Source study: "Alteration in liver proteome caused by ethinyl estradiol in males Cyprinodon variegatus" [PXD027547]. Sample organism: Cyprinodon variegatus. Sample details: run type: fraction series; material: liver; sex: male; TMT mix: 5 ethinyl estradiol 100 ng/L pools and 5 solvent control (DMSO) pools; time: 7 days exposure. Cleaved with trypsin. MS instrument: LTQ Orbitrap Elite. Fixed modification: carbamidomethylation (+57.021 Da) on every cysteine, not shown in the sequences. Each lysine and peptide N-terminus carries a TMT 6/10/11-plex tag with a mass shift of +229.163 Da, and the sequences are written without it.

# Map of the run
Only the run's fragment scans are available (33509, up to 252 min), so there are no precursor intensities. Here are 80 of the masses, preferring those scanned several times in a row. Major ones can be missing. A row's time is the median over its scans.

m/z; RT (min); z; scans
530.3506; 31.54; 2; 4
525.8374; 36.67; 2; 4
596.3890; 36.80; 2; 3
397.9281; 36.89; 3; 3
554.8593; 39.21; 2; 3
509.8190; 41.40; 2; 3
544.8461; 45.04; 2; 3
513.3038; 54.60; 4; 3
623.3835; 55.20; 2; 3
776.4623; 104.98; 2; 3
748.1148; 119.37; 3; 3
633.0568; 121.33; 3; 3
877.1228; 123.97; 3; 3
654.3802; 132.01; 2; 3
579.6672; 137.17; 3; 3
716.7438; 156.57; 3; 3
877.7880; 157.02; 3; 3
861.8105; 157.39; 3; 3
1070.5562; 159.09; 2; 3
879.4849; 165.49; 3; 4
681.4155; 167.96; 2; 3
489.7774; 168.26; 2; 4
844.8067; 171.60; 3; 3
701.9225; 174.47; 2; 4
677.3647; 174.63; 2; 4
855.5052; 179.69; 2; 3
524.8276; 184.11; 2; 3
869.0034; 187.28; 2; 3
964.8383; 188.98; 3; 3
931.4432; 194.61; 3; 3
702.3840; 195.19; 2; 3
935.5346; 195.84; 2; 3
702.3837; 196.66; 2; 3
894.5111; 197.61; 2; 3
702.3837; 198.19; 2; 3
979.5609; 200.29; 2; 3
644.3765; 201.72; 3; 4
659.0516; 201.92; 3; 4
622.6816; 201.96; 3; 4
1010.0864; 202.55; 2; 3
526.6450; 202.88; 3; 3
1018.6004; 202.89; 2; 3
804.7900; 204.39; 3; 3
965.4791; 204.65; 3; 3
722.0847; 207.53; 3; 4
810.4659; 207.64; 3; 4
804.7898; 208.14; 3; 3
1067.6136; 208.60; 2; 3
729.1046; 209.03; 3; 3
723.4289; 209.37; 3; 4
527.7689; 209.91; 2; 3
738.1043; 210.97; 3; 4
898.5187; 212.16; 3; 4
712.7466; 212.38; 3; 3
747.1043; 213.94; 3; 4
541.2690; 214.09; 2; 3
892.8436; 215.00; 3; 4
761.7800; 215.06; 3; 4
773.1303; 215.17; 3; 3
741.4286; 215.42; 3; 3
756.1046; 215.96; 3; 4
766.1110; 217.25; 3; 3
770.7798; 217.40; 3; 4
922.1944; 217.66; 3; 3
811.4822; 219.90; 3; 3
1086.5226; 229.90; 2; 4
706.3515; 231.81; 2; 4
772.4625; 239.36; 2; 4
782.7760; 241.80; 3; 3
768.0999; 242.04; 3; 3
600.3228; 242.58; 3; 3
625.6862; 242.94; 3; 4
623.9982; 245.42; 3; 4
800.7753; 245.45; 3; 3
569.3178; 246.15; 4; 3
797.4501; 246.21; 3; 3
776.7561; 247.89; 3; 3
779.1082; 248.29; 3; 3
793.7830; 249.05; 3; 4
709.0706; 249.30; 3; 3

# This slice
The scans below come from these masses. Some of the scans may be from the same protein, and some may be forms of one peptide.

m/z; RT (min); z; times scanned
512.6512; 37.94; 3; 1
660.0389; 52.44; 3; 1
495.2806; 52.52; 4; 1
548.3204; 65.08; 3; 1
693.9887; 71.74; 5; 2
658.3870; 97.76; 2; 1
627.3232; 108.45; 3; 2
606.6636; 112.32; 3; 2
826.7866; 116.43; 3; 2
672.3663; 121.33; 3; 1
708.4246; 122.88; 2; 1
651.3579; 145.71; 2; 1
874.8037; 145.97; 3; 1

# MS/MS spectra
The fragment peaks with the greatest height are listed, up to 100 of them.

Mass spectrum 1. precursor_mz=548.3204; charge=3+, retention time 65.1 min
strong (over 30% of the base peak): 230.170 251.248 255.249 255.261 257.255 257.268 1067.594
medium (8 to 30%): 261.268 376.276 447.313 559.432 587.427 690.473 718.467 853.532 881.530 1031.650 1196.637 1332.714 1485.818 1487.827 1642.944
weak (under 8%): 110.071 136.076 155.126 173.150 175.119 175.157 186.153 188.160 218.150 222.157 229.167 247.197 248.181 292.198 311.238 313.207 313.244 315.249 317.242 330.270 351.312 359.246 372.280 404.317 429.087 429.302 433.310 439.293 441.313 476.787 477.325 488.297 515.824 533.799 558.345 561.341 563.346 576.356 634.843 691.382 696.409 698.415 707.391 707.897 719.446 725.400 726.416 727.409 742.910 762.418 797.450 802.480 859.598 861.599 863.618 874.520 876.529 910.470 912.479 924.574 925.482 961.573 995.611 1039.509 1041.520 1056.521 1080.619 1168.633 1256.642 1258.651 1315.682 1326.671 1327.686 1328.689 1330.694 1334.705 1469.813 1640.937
Identified fragments:
376.276  y1 +K
447.313  y2 +A
576.356  y3 +E
691.382  y4 +D
762.418  y5 +A
925.482  y6 +Y
1056.521  y7 +M
587.427  b1 +K
718.467  b2 +M
881.530  b3 +Y
476.787  b4 2+ +A
1067.594  b5 +D
1196.637  b6 +E
359.246  y1-NH3
429.302  y2-H2O
558.345  y3-H2O
559.432  a1
690.473  a2
853.532  a3
1642.944  precursor
136.076  imm(Y)
230.170  intact tag
Proposed sequence: KMYADEAK - almost certain, 99%
Source protein: Delta(3,5)-Delta(2,4)-dienoyl-CoA isomerase, mitochondrial (A0A3Q2EFD2)

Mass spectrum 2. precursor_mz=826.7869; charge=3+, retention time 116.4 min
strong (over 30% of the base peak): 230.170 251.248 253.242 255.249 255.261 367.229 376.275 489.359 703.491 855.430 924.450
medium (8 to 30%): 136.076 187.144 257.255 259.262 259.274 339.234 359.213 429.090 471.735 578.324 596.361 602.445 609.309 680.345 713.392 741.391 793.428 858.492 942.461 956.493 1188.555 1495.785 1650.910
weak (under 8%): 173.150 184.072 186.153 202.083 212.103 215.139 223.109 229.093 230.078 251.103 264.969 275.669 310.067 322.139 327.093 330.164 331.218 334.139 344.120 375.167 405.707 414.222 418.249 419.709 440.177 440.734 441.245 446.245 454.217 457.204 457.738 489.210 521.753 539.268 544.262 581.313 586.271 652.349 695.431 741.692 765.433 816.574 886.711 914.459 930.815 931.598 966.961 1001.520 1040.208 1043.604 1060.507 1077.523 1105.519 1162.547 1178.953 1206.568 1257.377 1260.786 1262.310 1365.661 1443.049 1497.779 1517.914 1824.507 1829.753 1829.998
Identified fragments:
376.275  y1 +K
489.359  y2 +I
602.445  y3 +L
703.491  y4 +T
816.574  y5 +I
931.598  y6 +D
367.229  b1 +H
578.324  b3 +PN
741.391  b4 +Y
855.430  b5 +N
942.461  b6 +S
471.735  b6 2+
1105.519  b7 +Y
1206.568  b8 +T
419.709  b5-NH3 2+
924.450  b6-H2O
544.262  b7-H2O 2+
1188.555  b8-H2O
339.234  a1
713.392  a4
1077.523  a7
330.164  internal DIT
344.120  internal NND
375.167  internal PNY
457.204  internal INND
489.210  internal PNYN
136.076  imm(Y)
230.170  intact tag
Proposed sequence: HPNYNSYTINNDITLIK - almost certain, 99%
Source protein: chymotrypsin (A0A3Q2C965)

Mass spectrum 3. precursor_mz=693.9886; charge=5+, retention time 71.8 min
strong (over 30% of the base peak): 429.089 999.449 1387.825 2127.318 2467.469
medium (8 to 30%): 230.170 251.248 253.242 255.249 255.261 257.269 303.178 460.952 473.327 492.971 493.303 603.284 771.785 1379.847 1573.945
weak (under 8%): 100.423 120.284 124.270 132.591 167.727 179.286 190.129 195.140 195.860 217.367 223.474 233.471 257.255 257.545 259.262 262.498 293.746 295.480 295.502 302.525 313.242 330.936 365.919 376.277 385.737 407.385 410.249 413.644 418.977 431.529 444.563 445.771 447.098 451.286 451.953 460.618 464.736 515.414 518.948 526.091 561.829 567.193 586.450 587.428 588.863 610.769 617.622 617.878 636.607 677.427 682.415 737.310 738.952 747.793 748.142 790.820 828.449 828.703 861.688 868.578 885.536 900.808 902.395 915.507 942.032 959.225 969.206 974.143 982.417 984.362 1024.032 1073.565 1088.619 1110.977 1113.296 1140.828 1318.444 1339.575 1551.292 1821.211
Identified fragments:
303.178  y2 +QR
603.284  y5 +QGD
902.395  y8 +PSD
999.449  y9 +P
1339.575  y12 +PQD
587.428  b1 +K
1379.847  b8
460.618  b8 3+
738.952  b9 2+ +P
492.971  b9 3+
1573.945  b10 +P
885.536  b12 2+ +PV
2127.318  b13 +K
2467.469  b16 +PQD
982.417  y9-NH3
230.170  intact tag
Proposed sequence: KPAPIREEPPPVKPQDPPSDQGDQR - highly likely, 90%
Source protein: LIM domain and actin-binding protein 1-like (A0A3Q2G8V0)

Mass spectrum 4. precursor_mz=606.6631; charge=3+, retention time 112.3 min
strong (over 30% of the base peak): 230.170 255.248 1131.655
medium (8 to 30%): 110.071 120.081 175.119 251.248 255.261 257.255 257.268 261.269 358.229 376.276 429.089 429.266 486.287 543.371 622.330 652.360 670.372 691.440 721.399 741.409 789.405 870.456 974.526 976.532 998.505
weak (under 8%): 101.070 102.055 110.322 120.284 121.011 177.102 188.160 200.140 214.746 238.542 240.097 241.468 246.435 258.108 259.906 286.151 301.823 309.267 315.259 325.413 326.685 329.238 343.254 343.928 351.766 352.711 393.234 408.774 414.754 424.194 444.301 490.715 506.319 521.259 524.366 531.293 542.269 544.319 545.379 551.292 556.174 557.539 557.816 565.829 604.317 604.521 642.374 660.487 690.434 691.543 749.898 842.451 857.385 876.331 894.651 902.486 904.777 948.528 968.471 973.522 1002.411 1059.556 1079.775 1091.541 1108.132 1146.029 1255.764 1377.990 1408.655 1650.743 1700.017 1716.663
Identified fragments:
175.119  y1 +R
551.292  y4 +TFQ
622.330  y5 +A
721.399  y6 +V
948.528  y8 +QV
358.229  b1 +Q
429.266  b2 +A
486.287  b3 +G
670.372  b5 +PS
741.409  b6 +A
870.456  b7 +E
998.505  b8 +Q
286.151  y2-NH3
604.317  y5-H2O
1059.556  y9-H2O
652.360  b5-H2O
642.374  a5
101.070  imm(Q)
102.055  imm(E)
120.081  imm(F)
230.170  intact tag
Proposed sequence: QAGPSAEQVVATFQR - almost certain, 99%
Source protein: Prefoldin subunit 2 (A0A3Q2E7N6)

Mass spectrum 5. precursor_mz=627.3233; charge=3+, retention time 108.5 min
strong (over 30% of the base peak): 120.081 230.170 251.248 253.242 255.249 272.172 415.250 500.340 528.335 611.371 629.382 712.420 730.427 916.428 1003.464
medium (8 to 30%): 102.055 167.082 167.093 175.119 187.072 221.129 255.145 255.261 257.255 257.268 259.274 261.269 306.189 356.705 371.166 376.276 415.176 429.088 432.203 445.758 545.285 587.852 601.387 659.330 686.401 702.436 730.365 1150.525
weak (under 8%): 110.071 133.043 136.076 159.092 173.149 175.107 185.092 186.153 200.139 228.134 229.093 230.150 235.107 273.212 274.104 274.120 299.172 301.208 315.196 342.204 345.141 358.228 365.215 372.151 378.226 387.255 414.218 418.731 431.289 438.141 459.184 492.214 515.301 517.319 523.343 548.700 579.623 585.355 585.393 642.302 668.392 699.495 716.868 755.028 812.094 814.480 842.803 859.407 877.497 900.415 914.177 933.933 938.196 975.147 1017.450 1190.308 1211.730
Identified fragments:
175.119  y1 +R
272.172  y2 +P
432.203  y3 +C
545.285  y4 +L
659.330  y5 +N
730.365  y6 +A
859.407  y7 +E
916.428  y8 +G
1003.464  y9 +S
1150.525  y10 +F
301.208  b1 +A
358.228  b2 +G
415.250  b3 +G
528.335  b4 +I
629.382  b5 +T
730.427  b6 +T
877.497  b7 +F
255.145  y2-NH3
415.176  y3-NH3
642.302  y5-NH3
611.371  b5-H2O
712.420  b6-H2O
273.212  a1
387.255  a3
500.340  a4
601.387  a5
702.436  a6
187.072  internal GE
200.139  internal NL-CO
228.134  internal NL
235.107  internal FS
274.104  internal SGE
274.120  internal LC
299.172  internal ANL
345.141  internal SGEA
372.151  internal GEAN
102.055  imm(E)
120.081  imm(F)
133.043  imm(C(cam))
230.170  intact tag
Proposed sequence: AGGITTFSGEANLCPR - almost certain, 99%
Source protein: Cysteine-rich protein 2 (A0A3Q2FRL2)

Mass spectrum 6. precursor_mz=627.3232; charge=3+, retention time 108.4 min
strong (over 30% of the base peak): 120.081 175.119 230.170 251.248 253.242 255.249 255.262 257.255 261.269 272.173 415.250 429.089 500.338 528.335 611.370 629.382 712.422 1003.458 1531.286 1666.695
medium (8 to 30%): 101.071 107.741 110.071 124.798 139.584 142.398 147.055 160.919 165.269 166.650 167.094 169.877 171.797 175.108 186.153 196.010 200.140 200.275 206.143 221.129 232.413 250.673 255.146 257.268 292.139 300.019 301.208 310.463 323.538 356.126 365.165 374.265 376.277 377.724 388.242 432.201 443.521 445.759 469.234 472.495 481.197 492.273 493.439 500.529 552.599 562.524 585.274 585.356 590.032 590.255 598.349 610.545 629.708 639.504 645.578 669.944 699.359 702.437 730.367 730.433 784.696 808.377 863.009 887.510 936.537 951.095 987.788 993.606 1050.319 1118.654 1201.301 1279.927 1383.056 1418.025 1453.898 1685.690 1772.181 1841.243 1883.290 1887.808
Same precursor as scan 5 and at about the same time. Recurring here: scan 5's b4, b5, b6, y1, y2, y3, y6 and y9.
Identified fragments:
175.119  y1 +R
272.173  y2 +P
432.201  y3 +C
730.367  y6 +ANL
1003.458  y9 +SGE
301.208  b1 +A
415.250  b3 +GG
528.335  b4 +I
629.382  b5 +T
730.433  b6 +T
255.146  y2-NH3
611.370  b5-H2O
712.422  b6-H2O
500.338  a4
702.437  a6
120.081  imm(F)
230.170  intact tag
Proposed sequence: AGGITTFSGEANLCPR - almost certain, 99%
Source protein: Cysteine-rich protein 2 (A0A3Q2FRL2)

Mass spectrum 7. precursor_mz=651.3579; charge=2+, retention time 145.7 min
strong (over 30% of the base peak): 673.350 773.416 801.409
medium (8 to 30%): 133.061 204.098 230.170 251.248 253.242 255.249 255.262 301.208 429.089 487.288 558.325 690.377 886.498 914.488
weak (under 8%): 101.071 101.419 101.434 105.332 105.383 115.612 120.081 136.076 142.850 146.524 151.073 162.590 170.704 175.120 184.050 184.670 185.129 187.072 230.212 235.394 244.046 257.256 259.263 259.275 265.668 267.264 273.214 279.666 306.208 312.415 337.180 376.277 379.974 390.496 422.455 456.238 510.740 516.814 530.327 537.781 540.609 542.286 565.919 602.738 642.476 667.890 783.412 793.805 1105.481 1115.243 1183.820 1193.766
Identified fragments:
133.061  y1 +N
204.098  y2 +A
301.208  b1 +A
487.288  b2 +W
558.325  b3 +A
673.350  b4 +D
801.409  b5 +Q
914.488  b6 +I
187.072  y2-NH3
273.214  a1
530.327  a3
773.416  a5
886.498  a6
185.129  internal IA
101.071  imm(Q)
230.170  intact tag
Proposed sequence: AWADQIIAAN - almost certain, 99%
Source protein: chymotrypsin (A0A3Q2C965)

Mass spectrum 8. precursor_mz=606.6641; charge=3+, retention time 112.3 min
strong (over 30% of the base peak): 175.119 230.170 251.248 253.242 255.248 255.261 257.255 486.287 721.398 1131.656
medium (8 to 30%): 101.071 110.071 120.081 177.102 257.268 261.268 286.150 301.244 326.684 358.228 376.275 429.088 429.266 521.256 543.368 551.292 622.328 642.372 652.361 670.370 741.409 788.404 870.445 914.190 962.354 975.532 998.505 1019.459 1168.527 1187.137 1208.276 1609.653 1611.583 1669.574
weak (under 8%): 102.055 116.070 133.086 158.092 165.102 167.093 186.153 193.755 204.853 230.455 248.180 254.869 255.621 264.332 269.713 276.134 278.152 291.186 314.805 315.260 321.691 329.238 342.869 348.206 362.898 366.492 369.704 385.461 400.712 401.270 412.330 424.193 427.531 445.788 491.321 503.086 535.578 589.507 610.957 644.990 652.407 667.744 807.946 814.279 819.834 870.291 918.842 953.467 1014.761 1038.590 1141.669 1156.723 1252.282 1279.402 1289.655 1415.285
The same precursor as scan 4 and at about the same time. Shared peaks include scan 4's b5, b6, b7, b8, y1, y4, y5 and y6.
Identified fragments:
175.119  y1 +R
551.292  y4 +TFQ
622.328  y5 +A
721.398  y6 +V
358.228  b1 +Q
429.266  b2 +A
486.287  b3 +G
670.370  b5 +PS
741.409  b6 +A
870.445  b7 +E
998.505  b8 +Q
158.092  y1-NH3
286.150  y2-NH3
652.361  b5-H2O
401.270  a2
642.372  a5
101.071  imm(Q)
102.055  imm(E)
120.081  imm(F)
230.170  intact tag
Proposed sequence: QAGPSAEQVVATFQR - almost certain, 99%
Source protein: Prefoldin subunit 2 (A0A3Q2E7N6)

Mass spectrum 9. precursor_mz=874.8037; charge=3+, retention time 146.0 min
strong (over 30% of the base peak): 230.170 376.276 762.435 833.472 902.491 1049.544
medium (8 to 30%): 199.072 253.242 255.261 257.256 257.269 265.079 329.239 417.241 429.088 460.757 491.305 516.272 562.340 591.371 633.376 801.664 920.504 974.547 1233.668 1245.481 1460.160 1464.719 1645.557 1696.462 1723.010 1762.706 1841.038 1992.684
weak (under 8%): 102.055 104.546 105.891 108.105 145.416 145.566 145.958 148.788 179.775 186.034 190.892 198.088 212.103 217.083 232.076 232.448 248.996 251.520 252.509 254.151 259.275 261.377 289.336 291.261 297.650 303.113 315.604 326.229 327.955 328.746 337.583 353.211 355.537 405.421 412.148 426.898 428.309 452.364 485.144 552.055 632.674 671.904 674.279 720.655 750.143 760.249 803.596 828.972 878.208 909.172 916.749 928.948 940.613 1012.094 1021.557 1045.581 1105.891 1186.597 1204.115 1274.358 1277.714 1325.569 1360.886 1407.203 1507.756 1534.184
Identified fragments:
376.276  y1 +K
491.305  y2 +D
562.340  y3 +A
633.376  y4 +A
974.547  y7 +VNQ
1045.581  y8 +A
329.239  b1 +V
428.309  b2 +V
591.371  b3 +Y
762.435  b6 +GGG
833.472  b7 +A
920.504  b8 +S
1049.544  b9 +E
1233.668  b11 +IA
902.491  b8-H2O
1021.557  a9
199.072  internal SE-H2O
217.083  internal SE
232.076  internal AC
303.113  internal ACA
102.055  imm(E)
230.170  intact tag
Proposed sequence: VVYGGGASEIACALAVNQAADK - almost certain, 99%
Source protein: T-complex protein 1 subunit epsilon (A0A3Q2CIH6)

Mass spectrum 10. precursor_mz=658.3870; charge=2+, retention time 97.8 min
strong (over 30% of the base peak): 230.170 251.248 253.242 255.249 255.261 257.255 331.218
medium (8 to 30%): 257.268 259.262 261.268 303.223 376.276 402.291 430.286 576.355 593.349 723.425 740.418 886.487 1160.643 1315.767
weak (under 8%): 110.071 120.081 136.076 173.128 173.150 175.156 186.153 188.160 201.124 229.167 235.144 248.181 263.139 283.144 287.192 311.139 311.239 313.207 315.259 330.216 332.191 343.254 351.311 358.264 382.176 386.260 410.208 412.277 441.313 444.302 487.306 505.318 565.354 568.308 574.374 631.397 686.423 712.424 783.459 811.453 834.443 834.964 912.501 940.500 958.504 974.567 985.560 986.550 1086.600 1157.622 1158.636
Identified fragments:
376.276  y1 +K
505.318  y2 +E
576.355  y3 +A
723.425  y4 +F
886.487  y5 +Y
985.560  y6 +V
331.218  b1 +T
430.286  b2 +V
593.349  b3 +Y
740.418  b4 +F
811.453  b5 +A
940.500  b6 +E
358.264  y1-H2O
487.306  y2-H2O
412.277  b2-H2O
303.223  a1
402.291  a2
565.354  a3
712.424  a4
783.459  a5
912.501  a6
1315.767  precursor
382.176  internal YFA
410.208  internal VYF
120.081  imm(F)
136.076  imm(Y)
230.170  intact tag
Proposed sequence: TVYFAEK - almost certain, 99%
Source protein: Cysteine-rich protein 2 (A0A3Q2FRL2)

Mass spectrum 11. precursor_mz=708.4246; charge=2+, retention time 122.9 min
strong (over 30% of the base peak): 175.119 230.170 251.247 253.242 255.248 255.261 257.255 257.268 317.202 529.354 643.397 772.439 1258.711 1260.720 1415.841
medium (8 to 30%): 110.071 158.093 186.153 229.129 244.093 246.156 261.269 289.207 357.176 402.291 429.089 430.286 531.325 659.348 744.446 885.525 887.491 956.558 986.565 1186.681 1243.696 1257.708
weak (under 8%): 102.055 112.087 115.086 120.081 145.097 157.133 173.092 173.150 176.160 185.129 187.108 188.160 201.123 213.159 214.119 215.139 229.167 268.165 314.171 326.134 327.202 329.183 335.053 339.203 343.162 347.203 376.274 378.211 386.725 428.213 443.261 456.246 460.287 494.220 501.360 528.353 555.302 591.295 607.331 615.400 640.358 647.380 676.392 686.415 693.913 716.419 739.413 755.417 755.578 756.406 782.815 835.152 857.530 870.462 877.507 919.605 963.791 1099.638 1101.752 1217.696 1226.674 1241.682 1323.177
Identified fragments:
175.119  y1 +R
246.156  y2 +A
347.203  y3 +T
460.287  y4 +L
531.325  y5 +A
887.491  y8 +NEL
986.565  y9 +V
1099.638  y10 +L
317.202  b1 +S
430.286  b2 +L
529.354  b3 +V
643.397  b4 +N
772.439  b5 +E
885.525  b6 +L
956.558  b7 +A
158.093  y1-NH3
229.129  y2-NH3
443.261  y4-NH3
870.462  y8-NH3
755.417  b5-NH3
289.207  a1
402.291  a2
501.360  a3
615.400  a4
744.446  a5
857.530  a6
1415.841  precursor
314.171  internal ELA
327.202  internal LVN
343.162  internal VNE
357.176  internal NEL
428.213  internal NELA
456.246  internal LVNE
102.055  imm(E)
112.087  imm(R-NH3)
230.170  intact tag
Proposed sequence: SLVNELALTAR - almost certain, 99%
Source protein: Delta(3,5)-Delta(2,4)-dienoyl-CoA isomerase, mitochondrial (A0A3Q2EFD2)

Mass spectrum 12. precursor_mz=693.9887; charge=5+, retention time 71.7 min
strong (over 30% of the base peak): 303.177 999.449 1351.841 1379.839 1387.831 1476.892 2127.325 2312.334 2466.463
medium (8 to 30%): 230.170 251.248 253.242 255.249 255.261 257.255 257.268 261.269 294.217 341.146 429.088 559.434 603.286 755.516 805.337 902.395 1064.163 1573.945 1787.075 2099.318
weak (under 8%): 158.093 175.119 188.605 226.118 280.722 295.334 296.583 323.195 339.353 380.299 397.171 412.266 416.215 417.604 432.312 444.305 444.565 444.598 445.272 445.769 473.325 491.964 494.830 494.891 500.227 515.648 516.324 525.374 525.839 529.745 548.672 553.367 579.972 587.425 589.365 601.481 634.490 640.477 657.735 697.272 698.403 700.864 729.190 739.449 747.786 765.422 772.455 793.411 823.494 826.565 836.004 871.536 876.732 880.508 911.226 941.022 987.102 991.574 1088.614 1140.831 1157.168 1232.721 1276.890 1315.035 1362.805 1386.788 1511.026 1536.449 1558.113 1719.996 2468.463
Same precursor as scan 3 and at about the same time. Shared peaks include scan 3's b1, b8, b10, b13, y2, y5, y8 and y9.
Identified fragments:
175.119  y1 +R
303.177  y2 +Q
603.286  y5 +QGD
805.337  y7 +SD
902.395  y8 +P
999.449  y9 +P
500.227  y9 2+
587.425  b1 +K
294.217  b1 2+
755.516  b3 +PA
417.604  b7 3+
1379.839  b8 +E
1476.892  b9 +P
1573.945  b10 +P
836.004  b11 2+ +P
2127.325  b13 +VK
1064.163  b13 2+
158.093  y1-NH3
1362.805  b8-NH3
559.434  a1
1351.841  a8
2099.318  a13
341.146  internal PQD
397.171  internal DPPS
698.403  internal KPQD
230.170  intact tag
Proposed sequence: KPAPIREEPPPVKPQDPPSDQGDQR - almost certain, 99%
Source protein: LIM domain and actin-binding protein 1-like (A0A3Q2G8V0)

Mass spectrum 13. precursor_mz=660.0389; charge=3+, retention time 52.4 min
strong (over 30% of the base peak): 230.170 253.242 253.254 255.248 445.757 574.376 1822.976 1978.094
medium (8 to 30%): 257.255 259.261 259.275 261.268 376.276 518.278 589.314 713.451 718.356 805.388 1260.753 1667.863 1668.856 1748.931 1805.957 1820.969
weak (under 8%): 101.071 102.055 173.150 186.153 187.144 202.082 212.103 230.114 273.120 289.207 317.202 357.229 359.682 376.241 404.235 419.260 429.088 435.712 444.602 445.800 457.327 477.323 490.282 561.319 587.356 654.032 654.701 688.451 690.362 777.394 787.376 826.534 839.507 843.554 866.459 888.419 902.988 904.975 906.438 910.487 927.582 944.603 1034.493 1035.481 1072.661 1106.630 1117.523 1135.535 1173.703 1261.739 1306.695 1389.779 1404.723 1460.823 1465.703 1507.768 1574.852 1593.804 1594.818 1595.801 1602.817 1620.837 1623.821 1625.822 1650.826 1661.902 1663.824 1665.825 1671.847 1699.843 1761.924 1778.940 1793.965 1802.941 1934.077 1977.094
Identified fragments:
376.276  y1 +K
477.323  y2 +T
574.376  y3 +P
843.554  y5 +IR
944.603  y6 +T
1072.661  y7 +Q
1173.703  y8 +T
587.356  y8 2+
1260.753  y9 +S
1389.779  y10 +E
1460.823  y11 +A
1574.852  y12 +N
1661.902  y13 +S
317.202  b1 +S
404.235  b2 +S
518.278  b3 +N
589.314  b4 +A
718.356  b5 +E
805.388  b6 +S
906.438  b7 +T
1034.493  b8 +Q
1135.535  b9 +T
1404.723  b11 +IR
1602.817  b13 +PT
713.451  y4-NH3
357.229  y4-NH3 2+
826.534  y5-NH3
927.582  y6-NH3
787.376  b6-H2O
888.419  b7-H2O
1117.523  b9-H2O
289.207  a1
376.241  a2
490.282  a3
561.319  a4
690.362  a5
777.394  a6
654.032  precursor-H2O 3+
1978.094  precursor
273.120  internal SNA
101.071  imm(Q)
102.055  imm(E)
230.170  intact tag
Proposed sequence: SSNAESTQTIRPTK - almost certain, 99%
Source protein: chymotrypsin (A0A3Q2C965)

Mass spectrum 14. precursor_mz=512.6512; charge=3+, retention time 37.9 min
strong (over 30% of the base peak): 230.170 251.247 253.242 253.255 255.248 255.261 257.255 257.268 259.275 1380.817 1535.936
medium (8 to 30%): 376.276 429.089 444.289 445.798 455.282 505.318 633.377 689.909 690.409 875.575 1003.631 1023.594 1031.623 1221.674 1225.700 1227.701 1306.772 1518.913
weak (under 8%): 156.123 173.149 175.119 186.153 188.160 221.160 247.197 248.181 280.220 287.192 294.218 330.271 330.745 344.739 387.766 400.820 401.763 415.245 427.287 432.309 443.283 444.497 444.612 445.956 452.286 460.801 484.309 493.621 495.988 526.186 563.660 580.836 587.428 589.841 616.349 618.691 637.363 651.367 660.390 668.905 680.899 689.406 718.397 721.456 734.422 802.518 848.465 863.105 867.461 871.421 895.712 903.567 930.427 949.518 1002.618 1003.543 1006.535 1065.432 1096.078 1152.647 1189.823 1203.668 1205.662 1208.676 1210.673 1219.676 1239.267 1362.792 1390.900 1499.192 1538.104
Identified fragments:
376.276  y1 +K
505.318  y2 +E
633.377  y3 +Q
734.422  y4 +T
848.465  y5 +N
949.518  y6 +T
587.428  b1 +K
294.218  b1 2+
344.739  b2 2+ +T
802.518  b3 +N
401.763  b3 2+
903.567  b4 +T
452.286  b4 2+
1031.623  b5 +Q
580.836  b6 2+ +E
616.349  y3-NH3
443.283  b4-H2O 2+
875.575  a4
1003.631  a5
1535.936  precursor
230.170  intact tag
Proposed sequence: KTNTQEK - highly likely, 90%
Source protein: Thymosin beta (A0A3Q2DGB8)

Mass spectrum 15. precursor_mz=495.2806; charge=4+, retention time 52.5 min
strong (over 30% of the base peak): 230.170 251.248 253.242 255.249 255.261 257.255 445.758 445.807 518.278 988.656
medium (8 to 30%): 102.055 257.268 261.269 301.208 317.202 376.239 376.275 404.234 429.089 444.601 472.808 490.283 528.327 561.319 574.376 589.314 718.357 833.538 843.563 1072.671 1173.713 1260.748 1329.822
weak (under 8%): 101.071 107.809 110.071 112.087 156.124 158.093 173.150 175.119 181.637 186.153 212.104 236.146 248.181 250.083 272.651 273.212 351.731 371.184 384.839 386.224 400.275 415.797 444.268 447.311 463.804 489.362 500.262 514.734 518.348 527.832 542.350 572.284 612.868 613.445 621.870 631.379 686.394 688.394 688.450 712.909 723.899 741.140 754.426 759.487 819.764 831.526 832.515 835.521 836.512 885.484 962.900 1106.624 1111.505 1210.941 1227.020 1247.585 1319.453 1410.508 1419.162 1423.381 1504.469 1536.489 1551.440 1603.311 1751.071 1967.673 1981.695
Same neutral mass as scan 13, at another charge and at about the same time. The peaks in common include scan 13's b4, b5, y1, y3, y5, y7, y8 and y9.
Identified fragments:
376.275  y1 +K
574.376  y3 +PT
843.563  y5 +IR
472.808  y6 2+ +T
1072.671  y7 +Q
1173.713  y8 +T
1260.748  y9 +S
317.202  b1 +S
404.234  b2 +S
518.278  b3 +N
589.314  b4 +A
718.357  b5 +E
463.804  y6-H2O 2+
527.832  y7-H2O 2+
528.327  y7-NH3 2+
621.870  y9-H2O 2+
686.394  y10-H2O 2+
386.224  b2-H2O
500.262  b3-H2O
572.284  b4-NH3
376.239  a2
490.283  a3
561.319  a4
101.071  imm(Q)
102.055  imm(E)
112.087  imm(R-NH3)
230.170  intact tag
Proposed sequence: SSNAESTQTIRPTK - almost certain, 99%
Source protein: chymotrypsin (A0A3Q2C965)

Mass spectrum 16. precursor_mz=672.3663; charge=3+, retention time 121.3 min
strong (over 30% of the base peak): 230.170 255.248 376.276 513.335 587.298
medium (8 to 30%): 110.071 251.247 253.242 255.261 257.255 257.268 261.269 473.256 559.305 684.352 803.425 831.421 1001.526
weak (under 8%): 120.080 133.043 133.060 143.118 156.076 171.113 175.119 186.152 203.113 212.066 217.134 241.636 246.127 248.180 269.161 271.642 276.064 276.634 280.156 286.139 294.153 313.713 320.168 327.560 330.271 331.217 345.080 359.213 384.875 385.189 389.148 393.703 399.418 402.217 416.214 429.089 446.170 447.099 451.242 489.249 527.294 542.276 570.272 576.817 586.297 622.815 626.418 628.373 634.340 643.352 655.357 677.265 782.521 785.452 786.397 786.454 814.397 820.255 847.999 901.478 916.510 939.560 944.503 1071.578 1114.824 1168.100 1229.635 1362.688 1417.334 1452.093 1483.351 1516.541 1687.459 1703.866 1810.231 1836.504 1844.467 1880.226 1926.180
Identified fragments:
376.276  y1 +K
513.335  y2 +H
626.418  y3 +L
313.713  y3 2+
786.454  y4 +C
901.478  y5 +D
451.242  y5 2+
1071.578  y7 +GI
359.213  b1 +E
473.256  b2 +N
587.298  b3 +N
684.352  b4 +P
831.421  b5 +F
944.503  b6 +L
1001.526  b7 +G
1229.635  b9 +ID
527.294  y7-H2O 2+
570.272  b3-NH3
814.397  b5-NH3
331.217  a1
559.305  a3
803.425  a5
916.510  a6
143.118  internal LG-CO
171.113  internal LG
276.064  internal DC
286.139  internal GID
389.148  internal IDC
446.170  internal GIDC
110.071  imm(H)
120.080  imm(F)
133.043  imm(C(cam))
230.170  intact tag
Proposed sequence: ENNPFLGIDCLHK - almost certain, 99%
Source protein: T-complex protein 1 subunit epsilon (A0A3Q2CIH6)

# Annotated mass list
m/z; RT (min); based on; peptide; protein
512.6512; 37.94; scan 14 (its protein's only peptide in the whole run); KTNTQEK; Thymosin beta (A0A3Q2DGB8) (rests on one peptide)
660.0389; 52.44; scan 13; SSNAESTQTIRPTK; chymotrypsin (A0A3Q2C965)
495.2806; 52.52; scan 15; SSNAESTQTIRPTK; chymotrypsin (A0A3Q2C965)
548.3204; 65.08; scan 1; KMYADEAK; Delta(3,5)-Delta(2,4)-dienoyl-CoA isomerase, mitochondrial (A0A3Q2EFD2)
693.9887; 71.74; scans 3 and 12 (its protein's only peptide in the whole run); KPAPIREEPPPVKPQDPPSDQGDQR; LIM domain and actin-binding protein 1-like (A0A3Q2G8V0) (rests on one peptide)
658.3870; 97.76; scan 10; TVYFAEK; Cysteine-rich protein 2 (A0A3Q2FRL2)
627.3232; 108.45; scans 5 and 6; AGGITTFSGEANLCPR; Cysteine-rich protein 2 (A0A3Q2FRL2)
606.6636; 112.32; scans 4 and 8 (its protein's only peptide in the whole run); QAGPSAEQVVATFQR; Prefoldin subunit 2 (A0A3Q2E7N6) (rests on one peptide)
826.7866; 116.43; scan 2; HPNYNSYTINNDITLIK; chymotrypsin (A0A3Q2C965)
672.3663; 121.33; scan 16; ENNPFLGIDCLHK; T-complex protein 1 subunit epsilon (A0A3Q2CIH6)
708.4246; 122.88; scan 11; SLVNELALTAR; Delta(3,5)-Delta(2,4)-dienoyl-CoA isomerase, mitochondrial (A0A3Q2EFD2)
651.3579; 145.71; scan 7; AWADQIIAAN; chymotrypsin (A0A3Q2C965)
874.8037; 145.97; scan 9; VVYGGGASEIACALAVNQAADK; T-complex protein 1 subunit epsilon (A0A3Q2CIH6)

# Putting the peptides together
- Scans 1 and 11: 2 peptides of Delta(3,5)-Delta(2,4)-dienoyl-CoA isomerase, mitochondrial (A0A3Q2EFD2). These scans cover residues 202-220 of its 310 residues.
- Scans 2, 7, 13 and 15: 3 peptides of chymotrypsin (A0A3Q2C965). These scans cover residues 92-105, 109-125 and 254-263 of its 263 residues.
- Scans 5, 6 and 10: 2 peptides of Cysteine-rich protein 2 (A0A3Q2FRL2). These scans cover residues 11-17 and 110-125 of its 205 residues.
- Scans 9 and 16: 2 peptides of T-complex protein 1 subunit epsilon (A0A3Q2CIH6). These scans cover residues 418-439 and 484-496 of its 541 residues.